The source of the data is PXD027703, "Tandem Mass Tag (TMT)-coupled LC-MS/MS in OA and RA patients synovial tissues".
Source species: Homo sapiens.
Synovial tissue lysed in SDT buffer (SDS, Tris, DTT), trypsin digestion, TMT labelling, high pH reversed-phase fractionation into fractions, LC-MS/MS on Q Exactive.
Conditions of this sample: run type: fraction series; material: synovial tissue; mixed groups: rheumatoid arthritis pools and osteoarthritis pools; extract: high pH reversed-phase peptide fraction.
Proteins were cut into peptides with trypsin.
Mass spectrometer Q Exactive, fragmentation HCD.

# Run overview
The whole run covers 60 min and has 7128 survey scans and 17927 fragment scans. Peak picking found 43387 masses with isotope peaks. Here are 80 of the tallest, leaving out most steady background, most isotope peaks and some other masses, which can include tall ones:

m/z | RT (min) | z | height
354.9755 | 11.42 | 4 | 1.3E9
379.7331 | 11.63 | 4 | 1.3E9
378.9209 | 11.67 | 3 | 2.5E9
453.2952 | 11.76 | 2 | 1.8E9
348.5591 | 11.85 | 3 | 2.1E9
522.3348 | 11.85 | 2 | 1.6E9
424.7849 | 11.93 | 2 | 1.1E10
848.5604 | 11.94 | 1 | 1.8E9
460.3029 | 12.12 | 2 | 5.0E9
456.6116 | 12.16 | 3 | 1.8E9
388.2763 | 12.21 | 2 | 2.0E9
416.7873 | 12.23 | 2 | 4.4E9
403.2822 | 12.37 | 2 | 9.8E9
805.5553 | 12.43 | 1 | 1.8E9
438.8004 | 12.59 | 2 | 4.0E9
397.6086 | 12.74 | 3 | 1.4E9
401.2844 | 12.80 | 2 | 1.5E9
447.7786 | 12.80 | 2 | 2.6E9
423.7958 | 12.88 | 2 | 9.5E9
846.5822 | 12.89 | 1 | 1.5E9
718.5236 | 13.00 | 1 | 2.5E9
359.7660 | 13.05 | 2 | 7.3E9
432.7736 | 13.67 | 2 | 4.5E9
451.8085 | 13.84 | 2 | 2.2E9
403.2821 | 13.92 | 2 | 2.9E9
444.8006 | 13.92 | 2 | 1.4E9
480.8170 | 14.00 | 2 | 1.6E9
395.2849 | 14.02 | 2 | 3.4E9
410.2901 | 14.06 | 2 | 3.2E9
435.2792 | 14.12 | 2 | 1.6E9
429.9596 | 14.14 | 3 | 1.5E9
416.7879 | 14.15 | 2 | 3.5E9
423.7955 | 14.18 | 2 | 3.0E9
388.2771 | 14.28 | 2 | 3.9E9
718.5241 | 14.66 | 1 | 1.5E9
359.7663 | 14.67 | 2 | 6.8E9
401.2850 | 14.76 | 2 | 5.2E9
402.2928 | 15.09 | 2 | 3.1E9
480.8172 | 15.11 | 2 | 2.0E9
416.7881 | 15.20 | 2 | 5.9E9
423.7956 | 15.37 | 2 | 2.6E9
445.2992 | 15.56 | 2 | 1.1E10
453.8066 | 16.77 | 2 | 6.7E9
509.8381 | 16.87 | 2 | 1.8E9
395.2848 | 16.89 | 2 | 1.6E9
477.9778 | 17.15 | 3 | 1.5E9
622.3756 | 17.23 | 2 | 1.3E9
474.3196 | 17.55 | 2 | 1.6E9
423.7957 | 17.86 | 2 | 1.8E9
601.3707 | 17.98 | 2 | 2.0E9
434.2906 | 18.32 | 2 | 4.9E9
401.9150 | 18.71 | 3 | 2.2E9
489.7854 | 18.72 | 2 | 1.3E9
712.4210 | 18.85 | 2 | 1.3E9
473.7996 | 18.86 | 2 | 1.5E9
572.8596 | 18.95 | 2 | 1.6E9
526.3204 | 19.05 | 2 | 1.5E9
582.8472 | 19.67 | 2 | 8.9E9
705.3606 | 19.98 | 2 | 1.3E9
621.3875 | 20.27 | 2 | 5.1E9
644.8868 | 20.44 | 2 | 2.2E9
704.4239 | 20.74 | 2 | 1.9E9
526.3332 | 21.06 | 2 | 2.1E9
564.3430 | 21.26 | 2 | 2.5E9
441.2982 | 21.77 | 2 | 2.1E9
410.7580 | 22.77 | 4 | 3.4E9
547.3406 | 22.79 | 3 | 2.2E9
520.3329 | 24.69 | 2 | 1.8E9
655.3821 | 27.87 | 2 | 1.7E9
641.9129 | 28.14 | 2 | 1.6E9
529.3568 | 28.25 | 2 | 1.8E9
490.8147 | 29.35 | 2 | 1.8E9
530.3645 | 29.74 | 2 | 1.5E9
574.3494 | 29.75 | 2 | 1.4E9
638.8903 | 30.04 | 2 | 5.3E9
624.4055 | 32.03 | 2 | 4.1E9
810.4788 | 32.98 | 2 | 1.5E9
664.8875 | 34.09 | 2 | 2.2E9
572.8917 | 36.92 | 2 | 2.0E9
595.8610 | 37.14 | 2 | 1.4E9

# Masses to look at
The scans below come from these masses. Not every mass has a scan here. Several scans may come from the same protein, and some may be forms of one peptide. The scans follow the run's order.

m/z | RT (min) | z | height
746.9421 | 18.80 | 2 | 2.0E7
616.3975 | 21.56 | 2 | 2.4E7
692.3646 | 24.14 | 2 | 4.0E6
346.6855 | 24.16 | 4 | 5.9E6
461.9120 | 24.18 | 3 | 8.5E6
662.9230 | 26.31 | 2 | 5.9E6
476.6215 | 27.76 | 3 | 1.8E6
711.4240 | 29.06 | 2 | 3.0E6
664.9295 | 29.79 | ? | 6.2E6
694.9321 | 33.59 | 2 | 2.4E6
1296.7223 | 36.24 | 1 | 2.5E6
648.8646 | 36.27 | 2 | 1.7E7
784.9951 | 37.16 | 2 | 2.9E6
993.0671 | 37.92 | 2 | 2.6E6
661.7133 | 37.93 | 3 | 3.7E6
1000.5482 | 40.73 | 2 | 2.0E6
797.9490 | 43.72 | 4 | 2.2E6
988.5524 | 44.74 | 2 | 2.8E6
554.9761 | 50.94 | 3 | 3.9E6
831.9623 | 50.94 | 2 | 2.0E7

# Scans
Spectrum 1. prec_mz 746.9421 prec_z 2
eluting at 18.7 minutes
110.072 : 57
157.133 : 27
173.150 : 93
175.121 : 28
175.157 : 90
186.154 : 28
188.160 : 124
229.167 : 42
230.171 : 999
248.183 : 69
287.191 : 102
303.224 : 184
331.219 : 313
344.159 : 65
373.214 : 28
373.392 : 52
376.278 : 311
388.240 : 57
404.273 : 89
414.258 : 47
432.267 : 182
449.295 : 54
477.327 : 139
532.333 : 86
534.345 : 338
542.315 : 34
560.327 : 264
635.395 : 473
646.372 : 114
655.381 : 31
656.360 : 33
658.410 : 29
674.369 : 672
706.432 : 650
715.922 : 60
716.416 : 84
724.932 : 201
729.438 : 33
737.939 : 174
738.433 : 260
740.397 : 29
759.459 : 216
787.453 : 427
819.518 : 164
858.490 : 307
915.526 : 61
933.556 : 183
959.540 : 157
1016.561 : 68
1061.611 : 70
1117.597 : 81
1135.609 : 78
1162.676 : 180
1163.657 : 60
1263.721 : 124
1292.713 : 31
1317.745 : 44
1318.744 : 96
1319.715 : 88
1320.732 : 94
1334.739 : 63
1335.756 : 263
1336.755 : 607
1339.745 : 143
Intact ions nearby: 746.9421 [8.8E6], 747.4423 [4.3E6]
Peak annotations: whole tag 230.171 | a1+ 303.224 | b1+ 331.219 | internal TQN 344.159 | y1+ 376.278 | a2+ 404.273 | b2-H2O+ 414.258 | b2+ 432.267 | y2+ 477.327 | a3+ 532.333 | y3+ 534.345 | b3-H2O+ 542.315 | b3+ 560.327 | y4+ 635.395 | a4+ 646.372 | b4-H2O+ 656.360 | b4+ 674.369 | y5+ 706.432 | p-H2O++ 737.939 | p-NH3++ 738.433 | a5+ 759.459 | b5+ 787.453 | y6+ 819.518 | b6+ 858.490 | y7+ 933.556 | b7+ 959.540 | b8+ 1016.561 | y8+ 1061.611 | b9+ 1117.597 | y9+ 1162.676
Suggested sequence: (+229.16)-TTQNIATGTK(+229.16) 0.99
Source protein: Perilipin-4 (PLIN4, Q96Q06)

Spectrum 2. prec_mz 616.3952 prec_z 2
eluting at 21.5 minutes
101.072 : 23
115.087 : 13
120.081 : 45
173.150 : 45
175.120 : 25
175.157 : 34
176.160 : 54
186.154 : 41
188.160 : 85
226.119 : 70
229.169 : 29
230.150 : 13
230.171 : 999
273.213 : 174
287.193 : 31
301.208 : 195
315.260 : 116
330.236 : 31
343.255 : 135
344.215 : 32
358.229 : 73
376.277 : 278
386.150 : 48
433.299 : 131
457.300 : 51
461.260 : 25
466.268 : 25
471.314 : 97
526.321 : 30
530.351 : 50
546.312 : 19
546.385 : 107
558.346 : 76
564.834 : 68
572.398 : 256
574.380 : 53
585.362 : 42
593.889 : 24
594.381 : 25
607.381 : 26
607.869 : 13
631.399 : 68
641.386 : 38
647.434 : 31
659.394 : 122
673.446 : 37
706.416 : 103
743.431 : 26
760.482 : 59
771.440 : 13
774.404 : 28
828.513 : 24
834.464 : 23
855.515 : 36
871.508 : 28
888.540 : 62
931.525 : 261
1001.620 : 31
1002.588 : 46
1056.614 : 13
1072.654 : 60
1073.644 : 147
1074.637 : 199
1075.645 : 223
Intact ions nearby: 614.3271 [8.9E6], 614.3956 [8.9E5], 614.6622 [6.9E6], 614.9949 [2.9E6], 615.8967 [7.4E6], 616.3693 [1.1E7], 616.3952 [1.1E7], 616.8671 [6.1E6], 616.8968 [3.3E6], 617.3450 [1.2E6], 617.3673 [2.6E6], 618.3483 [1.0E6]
Peak annotations: imm. Q 101.072 | whole tag 230.171 | b1+ 287.193 | a2+ 330.236 | b2+ 358.229 | y1+ 376.277 | b3+ 457.300 | y3+ 546.385 | b4+ 585.362 | p-H2O++ 607.381 | y4+ 647.434 | b6+ 743.431
Suggested sequence: (+229.16)-GAVQTGLK(+229.16) 0.90; alternatively (+229.16)-IQSTPVK(+229.16) as its M+1 isotope 0.05
More than one peptide fits the precursor and some of the fragments.
Source protein: Perilipin-4 (PLIN4, Q96Q06)

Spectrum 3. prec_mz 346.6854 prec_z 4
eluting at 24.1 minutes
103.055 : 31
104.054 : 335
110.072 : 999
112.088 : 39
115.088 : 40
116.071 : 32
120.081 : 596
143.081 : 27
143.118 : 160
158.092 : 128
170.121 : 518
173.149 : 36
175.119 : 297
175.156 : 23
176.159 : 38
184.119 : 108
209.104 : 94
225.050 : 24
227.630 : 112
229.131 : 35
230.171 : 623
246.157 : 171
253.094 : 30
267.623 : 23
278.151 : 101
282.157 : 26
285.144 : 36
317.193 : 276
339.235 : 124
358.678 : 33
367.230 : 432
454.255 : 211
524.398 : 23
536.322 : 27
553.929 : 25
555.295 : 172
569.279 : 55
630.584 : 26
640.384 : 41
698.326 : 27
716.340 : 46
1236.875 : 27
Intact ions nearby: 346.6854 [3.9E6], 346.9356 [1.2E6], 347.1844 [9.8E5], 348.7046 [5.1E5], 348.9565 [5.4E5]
Peak annotations: imm. M 104.054 | imm. H 110.072 | imm. R-NH3 112.088 | internal AA-CO 115.088 | imm. F 120.081 | internal AA 143.081 | y1-NH3+ 158.092 | y1+ 175.119 | b1++ 184.119 | internal HA 209.104 | y4++ 227.630 | y2-NH3+ 229.131 | whole tag 230.171 | y2+ 246.157 | internal DH 253.094 | b3++ 278.151 | y5++ 285.144 | y3+ 317.193 | a1+ 339.235 | y6++ 358.678 | b1+ 367.230 | y4+ 454.255 | b3+ 555.295 | y5+ 569.279 | y6+ 716.340
Suggested sequence: (+229.16)-HMGLFDHAAR 0.99
Source protein: Isocitrate dehydrogenase [NAD] subunit alpha, mitochondrial (IDH3A, P50213)

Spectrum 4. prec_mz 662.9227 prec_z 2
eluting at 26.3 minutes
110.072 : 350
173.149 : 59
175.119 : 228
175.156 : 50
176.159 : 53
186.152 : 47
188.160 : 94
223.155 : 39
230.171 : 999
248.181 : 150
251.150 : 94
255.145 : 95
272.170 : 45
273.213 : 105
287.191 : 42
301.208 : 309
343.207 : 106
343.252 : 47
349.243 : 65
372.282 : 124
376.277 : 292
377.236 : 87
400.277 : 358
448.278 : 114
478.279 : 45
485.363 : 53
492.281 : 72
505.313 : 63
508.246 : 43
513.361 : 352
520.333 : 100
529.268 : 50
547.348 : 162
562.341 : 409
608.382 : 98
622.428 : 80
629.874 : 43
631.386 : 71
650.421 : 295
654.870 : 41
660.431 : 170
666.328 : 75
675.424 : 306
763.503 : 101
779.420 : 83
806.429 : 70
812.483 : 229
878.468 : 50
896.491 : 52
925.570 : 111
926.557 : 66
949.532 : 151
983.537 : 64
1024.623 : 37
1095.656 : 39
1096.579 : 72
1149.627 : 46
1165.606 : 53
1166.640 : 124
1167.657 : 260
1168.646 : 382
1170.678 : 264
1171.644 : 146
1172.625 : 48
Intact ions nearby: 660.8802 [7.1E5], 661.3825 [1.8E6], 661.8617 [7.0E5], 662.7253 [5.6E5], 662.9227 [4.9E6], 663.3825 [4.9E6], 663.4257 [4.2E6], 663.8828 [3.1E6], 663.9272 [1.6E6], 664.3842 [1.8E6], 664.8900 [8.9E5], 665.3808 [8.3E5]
Peak annotations: imm. H 110.072 | whole tag 230.171 | a1+ 273.213 | b1+ 301.208 | a2+ 372.282 | y1+ 376.277 | b2+ 400.277 | a3+ 485.363 | b3+ 513.361 | y3+ 562.341 | a4+ 622.428 | b4+ 650.421 | y4+ 675.424 | b5+ 763.503 | y5+ 812.483 | y6+ 925.570
Suggested sequence: (+229.16)-AVLHIGEK(+229.16) 0.99
Source protein: Thyroxine-binding globulin (SERPINA7, P05543)

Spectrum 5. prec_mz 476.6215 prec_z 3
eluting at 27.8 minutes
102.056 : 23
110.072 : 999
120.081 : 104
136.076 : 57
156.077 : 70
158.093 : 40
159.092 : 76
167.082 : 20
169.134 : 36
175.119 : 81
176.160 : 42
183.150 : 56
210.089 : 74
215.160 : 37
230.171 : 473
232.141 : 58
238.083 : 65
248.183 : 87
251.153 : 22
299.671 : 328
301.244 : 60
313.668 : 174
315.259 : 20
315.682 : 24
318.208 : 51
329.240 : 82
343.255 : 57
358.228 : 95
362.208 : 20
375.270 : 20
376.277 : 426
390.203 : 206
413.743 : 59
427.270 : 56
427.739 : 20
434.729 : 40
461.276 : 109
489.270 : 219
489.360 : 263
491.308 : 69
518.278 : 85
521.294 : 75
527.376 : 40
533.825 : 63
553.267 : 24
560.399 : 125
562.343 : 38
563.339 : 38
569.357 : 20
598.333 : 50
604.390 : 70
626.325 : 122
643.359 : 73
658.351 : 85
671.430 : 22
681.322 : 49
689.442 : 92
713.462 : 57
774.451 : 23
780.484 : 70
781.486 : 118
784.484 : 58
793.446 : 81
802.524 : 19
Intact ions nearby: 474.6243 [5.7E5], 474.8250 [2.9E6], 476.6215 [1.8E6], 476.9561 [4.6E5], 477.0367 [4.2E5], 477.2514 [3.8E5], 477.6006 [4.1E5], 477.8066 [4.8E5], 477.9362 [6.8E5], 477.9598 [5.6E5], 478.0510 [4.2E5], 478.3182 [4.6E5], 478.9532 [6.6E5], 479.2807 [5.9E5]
Peak annotations: imm. E 102.056 | imm. H 110.072 | whole tag 230.171 | internal HL 251.153 | b3++ 313.668 | a1+ 362.208 | y1+ 376.277 | b1+ 390.203 | b5++ 434.729 | a2+ 461.276 | b2+ 489.270 | y2+ 489.360 | y3+ 560.399 | a3+ 598.333 | b3+ 626.325 | y4-H2O+ 671.430 | y4+ 689.442 | y5+ 802.524
Suggested sequence: (+229.16)-C(+57.02)VHLEALK(+229.16) 0.99
Source protein: Conserved oligomeric Golgi complex subunit 7 (COG7, P83436)

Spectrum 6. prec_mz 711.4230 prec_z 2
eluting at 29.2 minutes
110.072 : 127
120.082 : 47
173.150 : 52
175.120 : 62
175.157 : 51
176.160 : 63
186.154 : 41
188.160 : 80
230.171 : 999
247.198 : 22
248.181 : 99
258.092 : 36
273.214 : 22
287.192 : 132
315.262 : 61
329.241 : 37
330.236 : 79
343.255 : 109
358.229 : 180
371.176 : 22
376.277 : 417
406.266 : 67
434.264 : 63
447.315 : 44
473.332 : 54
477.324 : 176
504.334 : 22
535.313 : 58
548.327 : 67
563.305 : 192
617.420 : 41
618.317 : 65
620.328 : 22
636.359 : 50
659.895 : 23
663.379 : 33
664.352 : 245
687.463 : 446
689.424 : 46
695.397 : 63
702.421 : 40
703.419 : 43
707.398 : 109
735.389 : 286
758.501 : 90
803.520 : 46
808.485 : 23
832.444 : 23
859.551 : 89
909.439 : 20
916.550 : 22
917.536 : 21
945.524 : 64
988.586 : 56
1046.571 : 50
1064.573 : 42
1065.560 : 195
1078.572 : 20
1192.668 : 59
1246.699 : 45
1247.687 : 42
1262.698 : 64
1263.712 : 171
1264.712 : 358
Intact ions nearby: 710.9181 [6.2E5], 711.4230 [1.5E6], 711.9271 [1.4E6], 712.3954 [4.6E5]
Peak annotations: imm. F 120.082 | whole tag 230.171 | b1+ 287.192 | y1+ 376.277 | a2+ 406.266 | b2+ 434.264 | y2+ 477.324 | a3+ 535.313 | b3+ 563.305 | a4+ 636.359 | b4+ 664.352 | y4+ 687.463 | p-H2O++ 702.421 | a5+ 707.398 | b5+ 735.389 | y5+ 758.501 | b6+ 832.444 | y6+ 859.551 | a7+ 917.536 | b7+ 945.524 | y7+ 988.586 | b8+ 1046.571
Suggested sequence: (+229.16)-GFETAPLTK(+229.16) 0.99
Source protein: Rho guanine nucleotide exchange factor 6 (ARHGEF6, Q15052)

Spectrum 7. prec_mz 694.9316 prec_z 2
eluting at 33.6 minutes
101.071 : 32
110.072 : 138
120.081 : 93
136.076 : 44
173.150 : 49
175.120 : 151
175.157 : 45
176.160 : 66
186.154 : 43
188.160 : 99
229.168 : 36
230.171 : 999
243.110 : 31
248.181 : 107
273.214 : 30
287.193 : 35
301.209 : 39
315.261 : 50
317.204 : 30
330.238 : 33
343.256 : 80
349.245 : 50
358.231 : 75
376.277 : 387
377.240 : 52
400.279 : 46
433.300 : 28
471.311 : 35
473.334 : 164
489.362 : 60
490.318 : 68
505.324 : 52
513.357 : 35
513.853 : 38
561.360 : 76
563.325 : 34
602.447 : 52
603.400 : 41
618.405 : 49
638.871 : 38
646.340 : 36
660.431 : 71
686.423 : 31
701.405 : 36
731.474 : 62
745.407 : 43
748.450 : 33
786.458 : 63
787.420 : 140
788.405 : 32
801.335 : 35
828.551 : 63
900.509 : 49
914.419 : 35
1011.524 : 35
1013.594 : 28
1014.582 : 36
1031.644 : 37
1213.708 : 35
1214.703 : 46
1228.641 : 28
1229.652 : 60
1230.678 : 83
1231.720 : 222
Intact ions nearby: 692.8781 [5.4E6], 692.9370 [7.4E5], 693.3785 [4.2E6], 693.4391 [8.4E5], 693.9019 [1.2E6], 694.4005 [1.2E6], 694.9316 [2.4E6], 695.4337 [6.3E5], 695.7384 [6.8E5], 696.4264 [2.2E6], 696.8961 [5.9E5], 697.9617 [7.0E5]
Peak annotations: imm. Q 101.071 | whole tag 230.171 | a1+ 330.238 | b1+ 358.231 | y1+ 376.277 | b2+ 471.311 | y2+ 490.318 | y3+ 603.400 | p-NH3++ 686.423 | y4-NH3+ 701.405 | b5+ 786.458 | b7+ 1013.594 | y7+ 1031.644
Suggested sequence: (+229.16)-QLSLDINK(+229.16) 0.95
Source protein: Bromodomain-containing protein 4 (BRD4, O60885) (or a close relative)

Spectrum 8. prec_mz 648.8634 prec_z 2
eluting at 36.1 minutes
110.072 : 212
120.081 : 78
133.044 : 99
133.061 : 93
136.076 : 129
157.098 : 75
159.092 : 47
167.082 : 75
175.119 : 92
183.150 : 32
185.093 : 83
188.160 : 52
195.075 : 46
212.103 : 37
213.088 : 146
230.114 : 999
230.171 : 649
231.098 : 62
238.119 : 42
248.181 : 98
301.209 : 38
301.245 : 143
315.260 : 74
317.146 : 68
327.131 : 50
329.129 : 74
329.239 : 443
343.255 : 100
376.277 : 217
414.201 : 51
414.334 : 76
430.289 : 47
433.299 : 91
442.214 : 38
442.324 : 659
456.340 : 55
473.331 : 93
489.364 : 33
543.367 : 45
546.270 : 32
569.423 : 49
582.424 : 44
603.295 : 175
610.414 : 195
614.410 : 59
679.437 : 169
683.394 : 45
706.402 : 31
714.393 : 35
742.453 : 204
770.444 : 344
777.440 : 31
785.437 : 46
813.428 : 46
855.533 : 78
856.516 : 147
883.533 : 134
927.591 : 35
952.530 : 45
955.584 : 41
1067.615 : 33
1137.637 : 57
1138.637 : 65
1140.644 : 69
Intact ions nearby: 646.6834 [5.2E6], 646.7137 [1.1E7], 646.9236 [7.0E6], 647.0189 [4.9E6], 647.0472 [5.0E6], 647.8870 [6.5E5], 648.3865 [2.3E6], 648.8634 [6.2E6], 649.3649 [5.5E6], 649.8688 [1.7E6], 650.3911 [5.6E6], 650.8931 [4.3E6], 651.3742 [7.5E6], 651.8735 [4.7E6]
Peak annotations: imm. C(cam) 133.044 | y1+ 133.061 | internal PS-CO 157.098 | internal PS-H2O 167.082 | internal PS 185.093 | y2-H2O+ 212.103 | y2-NH3+ 213.088 | y2+ 230.114 | whole tag 230.171 | a1+ 301.245 | y3+ 317.146 | internal PAC(+57.02) 329.129 | b1+ 329.239 | y4+ 414.201 | internal IPAC(+57.02) 442.214 | b2+ 442.324 | a4+ 582.424 | b4+ 610.414 | a5+ 742.453 | b5+ 770.444 | a6+ 855.533 | b6+ 883.533 | b8+ 1067.615
Suggested sequence: (+229.16)-VIPAC(+57.02)LPSPN 0.99
Source protein: Plasminogen (PLG, P00747)

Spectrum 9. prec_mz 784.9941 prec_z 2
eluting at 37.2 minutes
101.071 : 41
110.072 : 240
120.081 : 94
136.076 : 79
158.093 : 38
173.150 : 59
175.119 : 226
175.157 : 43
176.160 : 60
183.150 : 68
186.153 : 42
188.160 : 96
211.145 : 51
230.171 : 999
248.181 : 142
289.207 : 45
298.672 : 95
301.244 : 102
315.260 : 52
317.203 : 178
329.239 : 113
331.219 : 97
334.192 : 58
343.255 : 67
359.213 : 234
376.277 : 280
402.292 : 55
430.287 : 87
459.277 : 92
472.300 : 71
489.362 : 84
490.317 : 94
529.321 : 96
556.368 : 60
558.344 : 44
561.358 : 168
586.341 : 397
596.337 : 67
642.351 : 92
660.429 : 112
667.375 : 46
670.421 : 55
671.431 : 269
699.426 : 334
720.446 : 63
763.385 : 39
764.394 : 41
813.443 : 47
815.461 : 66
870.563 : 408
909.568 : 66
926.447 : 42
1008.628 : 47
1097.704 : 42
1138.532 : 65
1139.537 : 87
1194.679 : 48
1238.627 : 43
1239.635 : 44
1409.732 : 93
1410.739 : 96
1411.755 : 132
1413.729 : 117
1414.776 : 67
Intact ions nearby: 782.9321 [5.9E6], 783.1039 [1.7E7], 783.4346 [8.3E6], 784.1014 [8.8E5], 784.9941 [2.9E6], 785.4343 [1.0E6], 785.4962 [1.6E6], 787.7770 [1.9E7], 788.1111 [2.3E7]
Peak annotations: whole tag 230.171 | a1+ 331.219 | b1+ 359.213 | y1+ 376.277 | b2+ 472.300 | y2+ 490.317 | b3+ 529.321 | a4+ 558.344 | y3+ 561.358 | b4+ 586.341 | y4+ 660.429 | a5+ 671.431 | b5+ 699.426 | y6+ 870.563 | b7+ 909.568 | b8+ 1008.628 | y9+ 1097.704
Suggested sequence: (+229.16)-ELGGIPIVANK(+229.16) 0.99
Source protein: Armadillo repeat-containing protein 10 (ARMC10, Q8N2F6)

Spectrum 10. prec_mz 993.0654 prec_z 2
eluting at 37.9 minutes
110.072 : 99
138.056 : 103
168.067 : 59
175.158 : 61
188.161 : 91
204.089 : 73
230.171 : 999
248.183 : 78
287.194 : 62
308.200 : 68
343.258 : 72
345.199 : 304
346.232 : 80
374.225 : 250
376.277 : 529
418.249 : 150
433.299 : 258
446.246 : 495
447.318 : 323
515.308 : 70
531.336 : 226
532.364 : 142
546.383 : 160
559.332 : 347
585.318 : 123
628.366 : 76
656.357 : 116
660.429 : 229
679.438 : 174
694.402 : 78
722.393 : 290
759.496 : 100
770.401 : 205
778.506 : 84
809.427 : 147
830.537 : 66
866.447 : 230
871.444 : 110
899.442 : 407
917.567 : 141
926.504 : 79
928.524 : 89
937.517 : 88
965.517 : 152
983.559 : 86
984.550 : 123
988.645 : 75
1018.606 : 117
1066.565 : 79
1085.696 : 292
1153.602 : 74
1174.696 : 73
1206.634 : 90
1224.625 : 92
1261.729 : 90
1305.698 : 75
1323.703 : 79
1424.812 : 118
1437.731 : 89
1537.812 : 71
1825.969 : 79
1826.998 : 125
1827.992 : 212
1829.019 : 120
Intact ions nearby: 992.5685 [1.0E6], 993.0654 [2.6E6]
Peak annotations: whole tag 230.171 | b1+ 345.199 | y1+ 376.277 | a2+ 418.249 | b2+ 446.246 | y2+ 447.318 | a3+ 531.336 | y3+ 546.383 | b3+ 559.332 | y4+ 660.429 | a4+ 694.402 | b4+ 722.393 | y5+ 759.496 | b5+ 809.427 | y6+ 830.537 | b6+ 866.447 | y7+ 917.567 | a7+ 937.517 | b7+ 965.517 | p-NH3++ 983.559 | y8+ 1018.606 | b8+ 1066.565 | b9+ 1153.602 | y10+ 1174.696 | b10-H2O+ 1206.634 | b10+ 1224.625 | y11+ 1261.729 | b11-H2O+ 1305.698 | b11+ 1323.703 | y12+ 1424.812 | b12+ 1437.731
Suggested sequence: (+229.16)-DTIYSGVTSAVNVAK(+229.16) as its M+2 isotope 0.99
Source protein: Perilipin-4 (PLIN4, Q96Q06)

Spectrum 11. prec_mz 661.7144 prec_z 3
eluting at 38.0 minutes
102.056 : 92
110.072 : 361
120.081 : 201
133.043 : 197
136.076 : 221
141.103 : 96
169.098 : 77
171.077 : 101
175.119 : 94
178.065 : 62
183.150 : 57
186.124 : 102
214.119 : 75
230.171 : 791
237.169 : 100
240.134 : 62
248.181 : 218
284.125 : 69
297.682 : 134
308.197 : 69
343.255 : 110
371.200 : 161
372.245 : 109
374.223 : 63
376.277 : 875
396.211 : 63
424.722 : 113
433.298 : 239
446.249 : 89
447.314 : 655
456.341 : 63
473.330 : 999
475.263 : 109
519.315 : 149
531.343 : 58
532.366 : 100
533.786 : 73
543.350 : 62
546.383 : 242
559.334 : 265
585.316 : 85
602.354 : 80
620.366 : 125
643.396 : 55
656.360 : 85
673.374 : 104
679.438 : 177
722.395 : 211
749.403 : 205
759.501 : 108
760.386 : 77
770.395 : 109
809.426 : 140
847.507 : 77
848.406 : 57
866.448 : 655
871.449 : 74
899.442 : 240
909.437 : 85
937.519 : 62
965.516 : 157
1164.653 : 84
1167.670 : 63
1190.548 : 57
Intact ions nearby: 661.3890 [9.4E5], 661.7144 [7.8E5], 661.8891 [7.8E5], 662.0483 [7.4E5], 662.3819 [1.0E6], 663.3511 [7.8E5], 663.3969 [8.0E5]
Peak annotations: imm. Y 136.076 | whole tag 230.171 | y1+ 376.277 | b2+ 446.249 | y2+ 447.314 | y3+ 546.383 | b3+ 559.334 | y4-NH3+ 643.396 | b4+ 722.395 | y5+ 759.501 | b5+ 809.426 | b6+ 866.448 | a7+ 937.519 | b7+ 965.516
Suggested sequence: (+229.16)-DTIYSGVTSAVNVAK(+229.16) 0.99
Source protein: Perilipin-4 (PLIN4, Q96Q06)

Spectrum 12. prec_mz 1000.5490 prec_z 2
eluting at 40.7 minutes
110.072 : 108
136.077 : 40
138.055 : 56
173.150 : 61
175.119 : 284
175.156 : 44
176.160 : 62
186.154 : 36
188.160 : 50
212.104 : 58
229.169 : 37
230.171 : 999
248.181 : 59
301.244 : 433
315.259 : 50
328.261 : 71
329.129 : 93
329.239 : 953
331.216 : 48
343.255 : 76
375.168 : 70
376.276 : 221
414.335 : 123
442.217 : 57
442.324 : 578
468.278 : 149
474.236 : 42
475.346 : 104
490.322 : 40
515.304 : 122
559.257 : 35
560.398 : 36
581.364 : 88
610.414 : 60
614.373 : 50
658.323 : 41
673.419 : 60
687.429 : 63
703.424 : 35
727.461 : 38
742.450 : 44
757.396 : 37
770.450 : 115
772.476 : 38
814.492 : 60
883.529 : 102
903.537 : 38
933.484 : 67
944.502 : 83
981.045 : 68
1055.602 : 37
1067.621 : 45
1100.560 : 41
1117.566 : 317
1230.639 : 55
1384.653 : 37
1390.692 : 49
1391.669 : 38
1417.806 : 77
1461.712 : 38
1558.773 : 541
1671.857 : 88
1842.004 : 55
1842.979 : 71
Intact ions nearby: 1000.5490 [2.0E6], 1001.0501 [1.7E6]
Compared with scan 8, the neutral mass is about 703.37 Da heavier. Shared peaks include scan 8's b1+, b2+, b4+, b5+, b6+ and b8+. Moved by the same mass: scan 8's y2+ to 933.484 (y8+ here), y4+ to 1117.566 (y10+ here).
Peak annotations: imm. Y 136.077 | y1+ 175.119 | internal PN 212.104 | whole tag 230.171 | a1+ 301.244 | internal PAC(+57.02) 329.129 | b1+ 329.239 | internal PNY 375.168 | b2+ 442.324 | internal PNYV 474.236 | internal PSPNY 559.257 | b4+ 610.414 | internal PSPNYV 658.323 | a5+ 742.450 | b5+ 770.450 | b6+ 883.529 | y8+ 933.484 | b8+ 1067.621 | y10+ 1117.566 | y12+ 1390.692 | y13+ 1461.712 | y14+ 1558.773 | y15+ 1671.857
Suggested sequence: (+229.16)-VIPAC(+57.02)LPSPNYVVADR 0.99
Source protein: Plasminogen (PLG, P00747)

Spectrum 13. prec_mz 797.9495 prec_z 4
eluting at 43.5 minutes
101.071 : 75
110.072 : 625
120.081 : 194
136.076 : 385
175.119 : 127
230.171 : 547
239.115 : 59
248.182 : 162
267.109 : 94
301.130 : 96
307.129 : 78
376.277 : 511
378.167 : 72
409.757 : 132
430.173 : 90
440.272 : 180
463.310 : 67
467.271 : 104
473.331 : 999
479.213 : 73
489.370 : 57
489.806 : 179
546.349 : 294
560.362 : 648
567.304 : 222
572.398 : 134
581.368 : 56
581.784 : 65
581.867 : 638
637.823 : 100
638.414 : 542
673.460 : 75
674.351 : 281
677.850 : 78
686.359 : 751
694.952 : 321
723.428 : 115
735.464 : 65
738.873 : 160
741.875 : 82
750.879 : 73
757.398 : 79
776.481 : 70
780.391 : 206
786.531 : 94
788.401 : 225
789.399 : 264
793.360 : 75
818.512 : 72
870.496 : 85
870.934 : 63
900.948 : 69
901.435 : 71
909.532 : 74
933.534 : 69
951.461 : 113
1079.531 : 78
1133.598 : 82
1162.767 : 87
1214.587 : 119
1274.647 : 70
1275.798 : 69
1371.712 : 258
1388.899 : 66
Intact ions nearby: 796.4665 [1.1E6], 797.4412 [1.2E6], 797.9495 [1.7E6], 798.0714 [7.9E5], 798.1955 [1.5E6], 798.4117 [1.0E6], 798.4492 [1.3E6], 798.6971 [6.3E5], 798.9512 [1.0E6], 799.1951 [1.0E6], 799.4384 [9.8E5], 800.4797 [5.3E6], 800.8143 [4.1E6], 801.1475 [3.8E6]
Peak annotations: imm. Q 101.071 | imm. H 110.072 | imm. Y 136.076 | y1+ 175.119 | whole tag 230.171 | internal HE-CO 239.115 | internal HE 267.109 | internal YH 301.130 | y5++ 409.757 | internal YHE 430.173 | b3++ 440.272 | y6++ 467.271 | b4++ 489.806 | b5++ 546.349 | b6++ 581.867 | b7++ 638.414 | y10-NH3++ 677.850 | y10++ 686.359 | b8++ 694.952 | y11-H2O++ 741.875 | y11++ 750.879 | b9++ 776.481 | y5+ 818.512 | y13++ 900.948 | b11++ 909.532 | y6+ 933.534 | y9+ 1274.647 | y10+ 1371.712 | b8+ 1388.899
Suggested sequence: (+229.16)-K(+229.16)YEVLALLYHEPPEDDK(+229.16)ASQR 0.99
Source protein: Calsequestrin-1 (CASQ1, P31415)

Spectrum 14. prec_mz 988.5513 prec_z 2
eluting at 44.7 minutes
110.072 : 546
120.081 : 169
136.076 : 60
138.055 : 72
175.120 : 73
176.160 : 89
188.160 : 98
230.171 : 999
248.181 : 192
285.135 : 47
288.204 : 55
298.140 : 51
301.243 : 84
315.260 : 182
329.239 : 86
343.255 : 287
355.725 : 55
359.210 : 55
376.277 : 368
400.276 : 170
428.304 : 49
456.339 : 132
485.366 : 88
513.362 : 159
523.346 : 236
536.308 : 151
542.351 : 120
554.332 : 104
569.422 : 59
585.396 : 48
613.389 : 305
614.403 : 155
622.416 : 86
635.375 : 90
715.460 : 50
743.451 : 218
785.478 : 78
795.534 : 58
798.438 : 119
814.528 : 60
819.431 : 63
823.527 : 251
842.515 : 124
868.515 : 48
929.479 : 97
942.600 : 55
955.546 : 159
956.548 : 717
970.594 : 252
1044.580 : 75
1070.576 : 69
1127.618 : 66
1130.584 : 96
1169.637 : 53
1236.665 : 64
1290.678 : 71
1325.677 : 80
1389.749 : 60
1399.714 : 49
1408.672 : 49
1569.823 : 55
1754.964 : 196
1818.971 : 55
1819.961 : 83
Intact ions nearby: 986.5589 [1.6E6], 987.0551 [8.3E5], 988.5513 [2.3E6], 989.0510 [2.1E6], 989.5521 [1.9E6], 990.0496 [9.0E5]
Peak annotations: imm. F 120.081 | imm. Y 136.076 | whole tag 230.171 | a1+ 315.260 | b1+ 343.255 | y1+ 376.277 | b2+ 400.276 | a3+ 485.366 | b3+ 513.362 | y2+ 523.346 | b4+ 614.403 | y3+ 622.416 | a5+ 715.460 | b5+ 743.451 | y4+ 785.478 | a6+ 814.528 | b6+ 842.515 | y5-CH4SO+ 868.515 | y6-CH4SO+ 955.546 | p-CH4SO++ 956.548 | b8+ 1044.580 | y7-CH4SO+ 1070.576 | b9-CH4SO+ 1127.618 | y8-CH4SO+ 1169.637 | b10-CH4SO+ 1290.678 | b11-CH4SO+ 1389.749
Suggested sequence: (+229.16)-LGLTEVDSM(+15.99)YVFK(+229.16) 0.99
Source protein: Calsequestrin-1 (CASQ1, P31415)

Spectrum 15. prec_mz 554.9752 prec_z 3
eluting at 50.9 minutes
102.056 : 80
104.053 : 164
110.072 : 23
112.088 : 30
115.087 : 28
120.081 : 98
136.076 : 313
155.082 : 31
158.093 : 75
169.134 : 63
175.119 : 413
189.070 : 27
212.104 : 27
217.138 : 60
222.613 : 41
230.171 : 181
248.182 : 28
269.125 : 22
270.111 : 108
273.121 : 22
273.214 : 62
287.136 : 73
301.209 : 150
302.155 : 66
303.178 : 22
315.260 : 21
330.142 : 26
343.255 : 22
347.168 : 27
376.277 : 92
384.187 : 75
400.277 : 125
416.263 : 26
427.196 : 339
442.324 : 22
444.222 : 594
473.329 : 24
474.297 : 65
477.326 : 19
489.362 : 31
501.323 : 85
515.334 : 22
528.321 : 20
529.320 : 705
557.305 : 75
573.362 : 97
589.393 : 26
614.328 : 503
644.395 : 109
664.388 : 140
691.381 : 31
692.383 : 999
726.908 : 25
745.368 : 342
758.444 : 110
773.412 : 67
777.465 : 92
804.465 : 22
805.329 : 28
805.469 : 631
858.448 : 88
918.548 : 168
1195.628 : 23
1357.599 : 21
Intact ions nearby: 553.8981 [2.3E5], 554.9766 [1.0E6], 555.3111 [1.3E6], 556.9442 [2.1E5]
Peak annotations: imm. E 102.056 | imm. M 104.053 | imm. R-NH3 112.088 | imm. Y 136.076 | internal PG 155.082 | y1-NH3+ 158.093 | y1+ 175.119 | internal MG 189.070 | y4++ 222.613 | whole tag 230.171 | internal PGD 270.111 | y2-NH3+ 273.121 | a1+ 273.214 | b1+ 301.209 | internal LMG 302.155 | y3-NH3+ 330.142 | y3+ 347.168 | b2+ 400.277 | y4-NH3+ 427.196 | y4+ 444.222 | a3+ 501.323 | b3+ 529.320 | y5+ 557.305 | y6+ 614.328 | a4+ 664.388 | b4+ 692.383 | y7+ 745.368 | b5+ 805.469 | y8+ 858.448 | b6+ 918.548
Suggested sequence: (+229.16)-AVEYLLMGIPGDR 0.99
Source protein: UV excision repair protein RAD23 homolog B (RAD23B, P54727)

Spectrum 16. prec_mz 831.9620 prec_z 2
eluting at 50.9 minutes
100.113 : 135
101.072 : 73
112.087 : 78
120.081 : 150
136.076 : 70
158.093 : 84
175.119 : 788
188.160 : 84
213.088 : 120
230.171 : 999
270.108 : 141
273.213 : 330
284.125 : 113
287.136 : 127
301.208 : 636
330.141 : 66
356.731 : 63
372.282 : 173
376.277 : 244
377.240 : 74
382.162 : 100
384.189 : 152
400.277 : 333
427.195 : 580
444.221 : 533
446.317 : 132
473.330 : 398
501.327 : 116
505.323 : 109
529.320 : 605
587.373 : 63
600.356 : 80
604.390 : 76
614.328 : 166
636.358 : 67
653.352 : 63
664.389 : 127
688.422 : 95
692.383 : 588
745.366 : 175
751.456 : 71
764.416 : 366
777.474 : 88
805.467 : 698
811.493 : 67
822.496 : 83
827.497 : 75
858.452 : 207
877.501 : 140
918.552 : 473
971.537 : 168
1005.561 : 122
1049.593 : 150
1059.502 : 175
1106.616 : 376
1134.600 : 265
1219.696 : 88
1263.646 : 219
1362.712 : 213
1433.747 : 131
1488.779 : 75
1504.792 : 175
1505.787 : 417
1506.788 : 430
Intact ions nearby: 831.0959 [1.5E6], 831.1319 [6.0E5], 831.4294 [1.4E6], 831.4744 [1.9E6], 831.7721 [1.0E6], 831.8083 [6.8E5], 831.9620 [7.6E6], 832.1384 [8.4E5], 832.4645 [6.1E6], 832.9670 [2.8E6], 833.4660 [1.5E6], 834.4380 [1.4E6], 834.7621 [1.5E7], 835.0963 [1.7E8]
Same neutral mass as scan 15, in a different charge state and at about the same time. The peaks in common include scan 15's b4+, b5+, b6+, y1+, y4+, y6+, y7+ and y8+.
Peak annotations: imm. R-NH3 112.087 | imm. Y 136.076 | y1-NH3+ 158.093 | y1+ 175.119 | whole tag 230.171 | internal PGD 270.108 | a1+ 273.213 | b1+ 301.208 | y3-NH3+ 330.141 | a2+ 372.282 | b2+ 400.277 | y4-NH3+ 427.195 | y4+ 444.221 | a3+ 501.327 | b3+ 529.320 | y6+ 614.328 | a4+ 664.389 | b4+ 692.383 | y7+ 745.366 | a5+ 777.474 | b5+ 805.467 | y8+ 858.452 | b6+ 918.552 | y9+ 971.537 | b7+ 1049.593 | b8+ 1106.616 | y10+ 1134.600 | b9+ 1219.696 | y11+ 1263.646 | y12+ 1362.712
Suggested sequence: (+229.16)-AVEYLLMGIPGDR 0.99
Source protein: UV excision repair protein RAD23 homolog B (RAD23B, P54727)

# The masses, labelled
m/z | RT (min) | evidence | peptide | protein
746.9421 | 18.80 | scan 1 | (+229.16)-TTQNIATGTK(+229.16) | PLIN4
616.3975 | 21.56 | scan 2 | (+229.16)-GAVQTGLK(+229.16) | PLIN4
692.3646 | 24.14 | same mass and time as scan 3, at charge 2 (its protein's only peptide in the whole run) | (+229.16)-HMGLFDHAAR | IDH3A (rests on one peptide)
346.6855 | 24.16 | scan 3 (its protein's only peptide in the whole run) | (+229.16)-HMGLFDHAAR | IDH3A (rests on one peptide)
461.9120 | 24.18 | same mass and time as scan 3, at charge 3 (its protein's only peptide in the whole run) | (+229.16)-HMGLFDHAAR | IDH3A (rests on one peptide)
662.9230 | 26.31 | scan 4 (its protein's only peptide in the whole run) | (+229.16)-AVLHIGEK(+229.16) | SERPINA7 (rests on one peptide)
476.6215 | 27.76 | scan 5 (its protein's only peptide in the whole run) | (+229.16)-C(+57.02)VHLEALK(+229.16) | COG7 (rests on one peptide)
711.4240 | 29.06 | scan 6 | (+229.16)-GFETAPLTK(+229.16) | ARHGEF6
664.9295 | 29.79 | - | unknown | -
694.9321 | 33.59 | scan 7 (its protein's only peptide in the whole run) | (+229.16)-QLSLDINK(+229.16) | BRD4 (or a close relative) (rests on one peptide)
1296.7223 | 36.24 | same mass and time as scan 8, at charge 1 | (+229.16)-VIPAC(+57.02)LPSPN | PLG
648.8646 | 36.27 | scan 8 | (+229.16)-VIPAC(+57.02)LPSPN | PLG
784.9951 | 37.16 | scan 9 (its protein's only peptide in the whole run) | (+229.16)-ELGGIPIVANK(+229.16) | ARMC10 (rests on one peptide)
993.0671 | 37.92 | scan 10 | (+229.16)-DTIYSGVTSAVNVAK(+229.16) as its M+2 isotope | PLIN4
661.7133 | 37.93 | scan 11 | (+229.16)-DTIYSGVTSAVNVAK(+229.16) | PLIN4
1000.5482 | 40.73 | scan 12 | (+229.16)-VIPAC(+57.02)LPSPNYVVADR | PLG
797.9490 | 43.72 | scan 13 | (+229.16)-K(+229.16)YEVLALLYHEPPEDDK(+229.16)ASQR | CASQ1
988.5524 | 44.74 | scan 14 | (+229.16)-LGLTEVDSM(+15.99)YVFK(+229.16) | CASQ1
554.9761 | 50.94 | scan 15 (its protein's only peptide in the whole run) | (+229.16)-AVEYLLMGIPGDR | RAD23B (rests on one peptide)
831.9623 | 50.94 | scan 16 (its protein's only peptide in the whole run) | (+229.16)-AVEYLLMGIPGDR | RAD23B (rests on one peptide)

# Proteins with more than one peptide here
- Scans 1, 2, 10 and 11: 3 peptides of Perilipin-4 (PLIN4, Q96Q06). These scans cover residues 424-433 and 632-654 of its 1371 residues.
- Scans 8 and 12: 2 peptides of Plasminogen (PLG, P00747). These scans cover residues 681-696 of its 810 residues.
- Scans 13 and 14: 2 peptides of Calsequestrin-1 (CASQ1, P31415). These scans cover residues 63-83 and 121-133 of its 396 residues.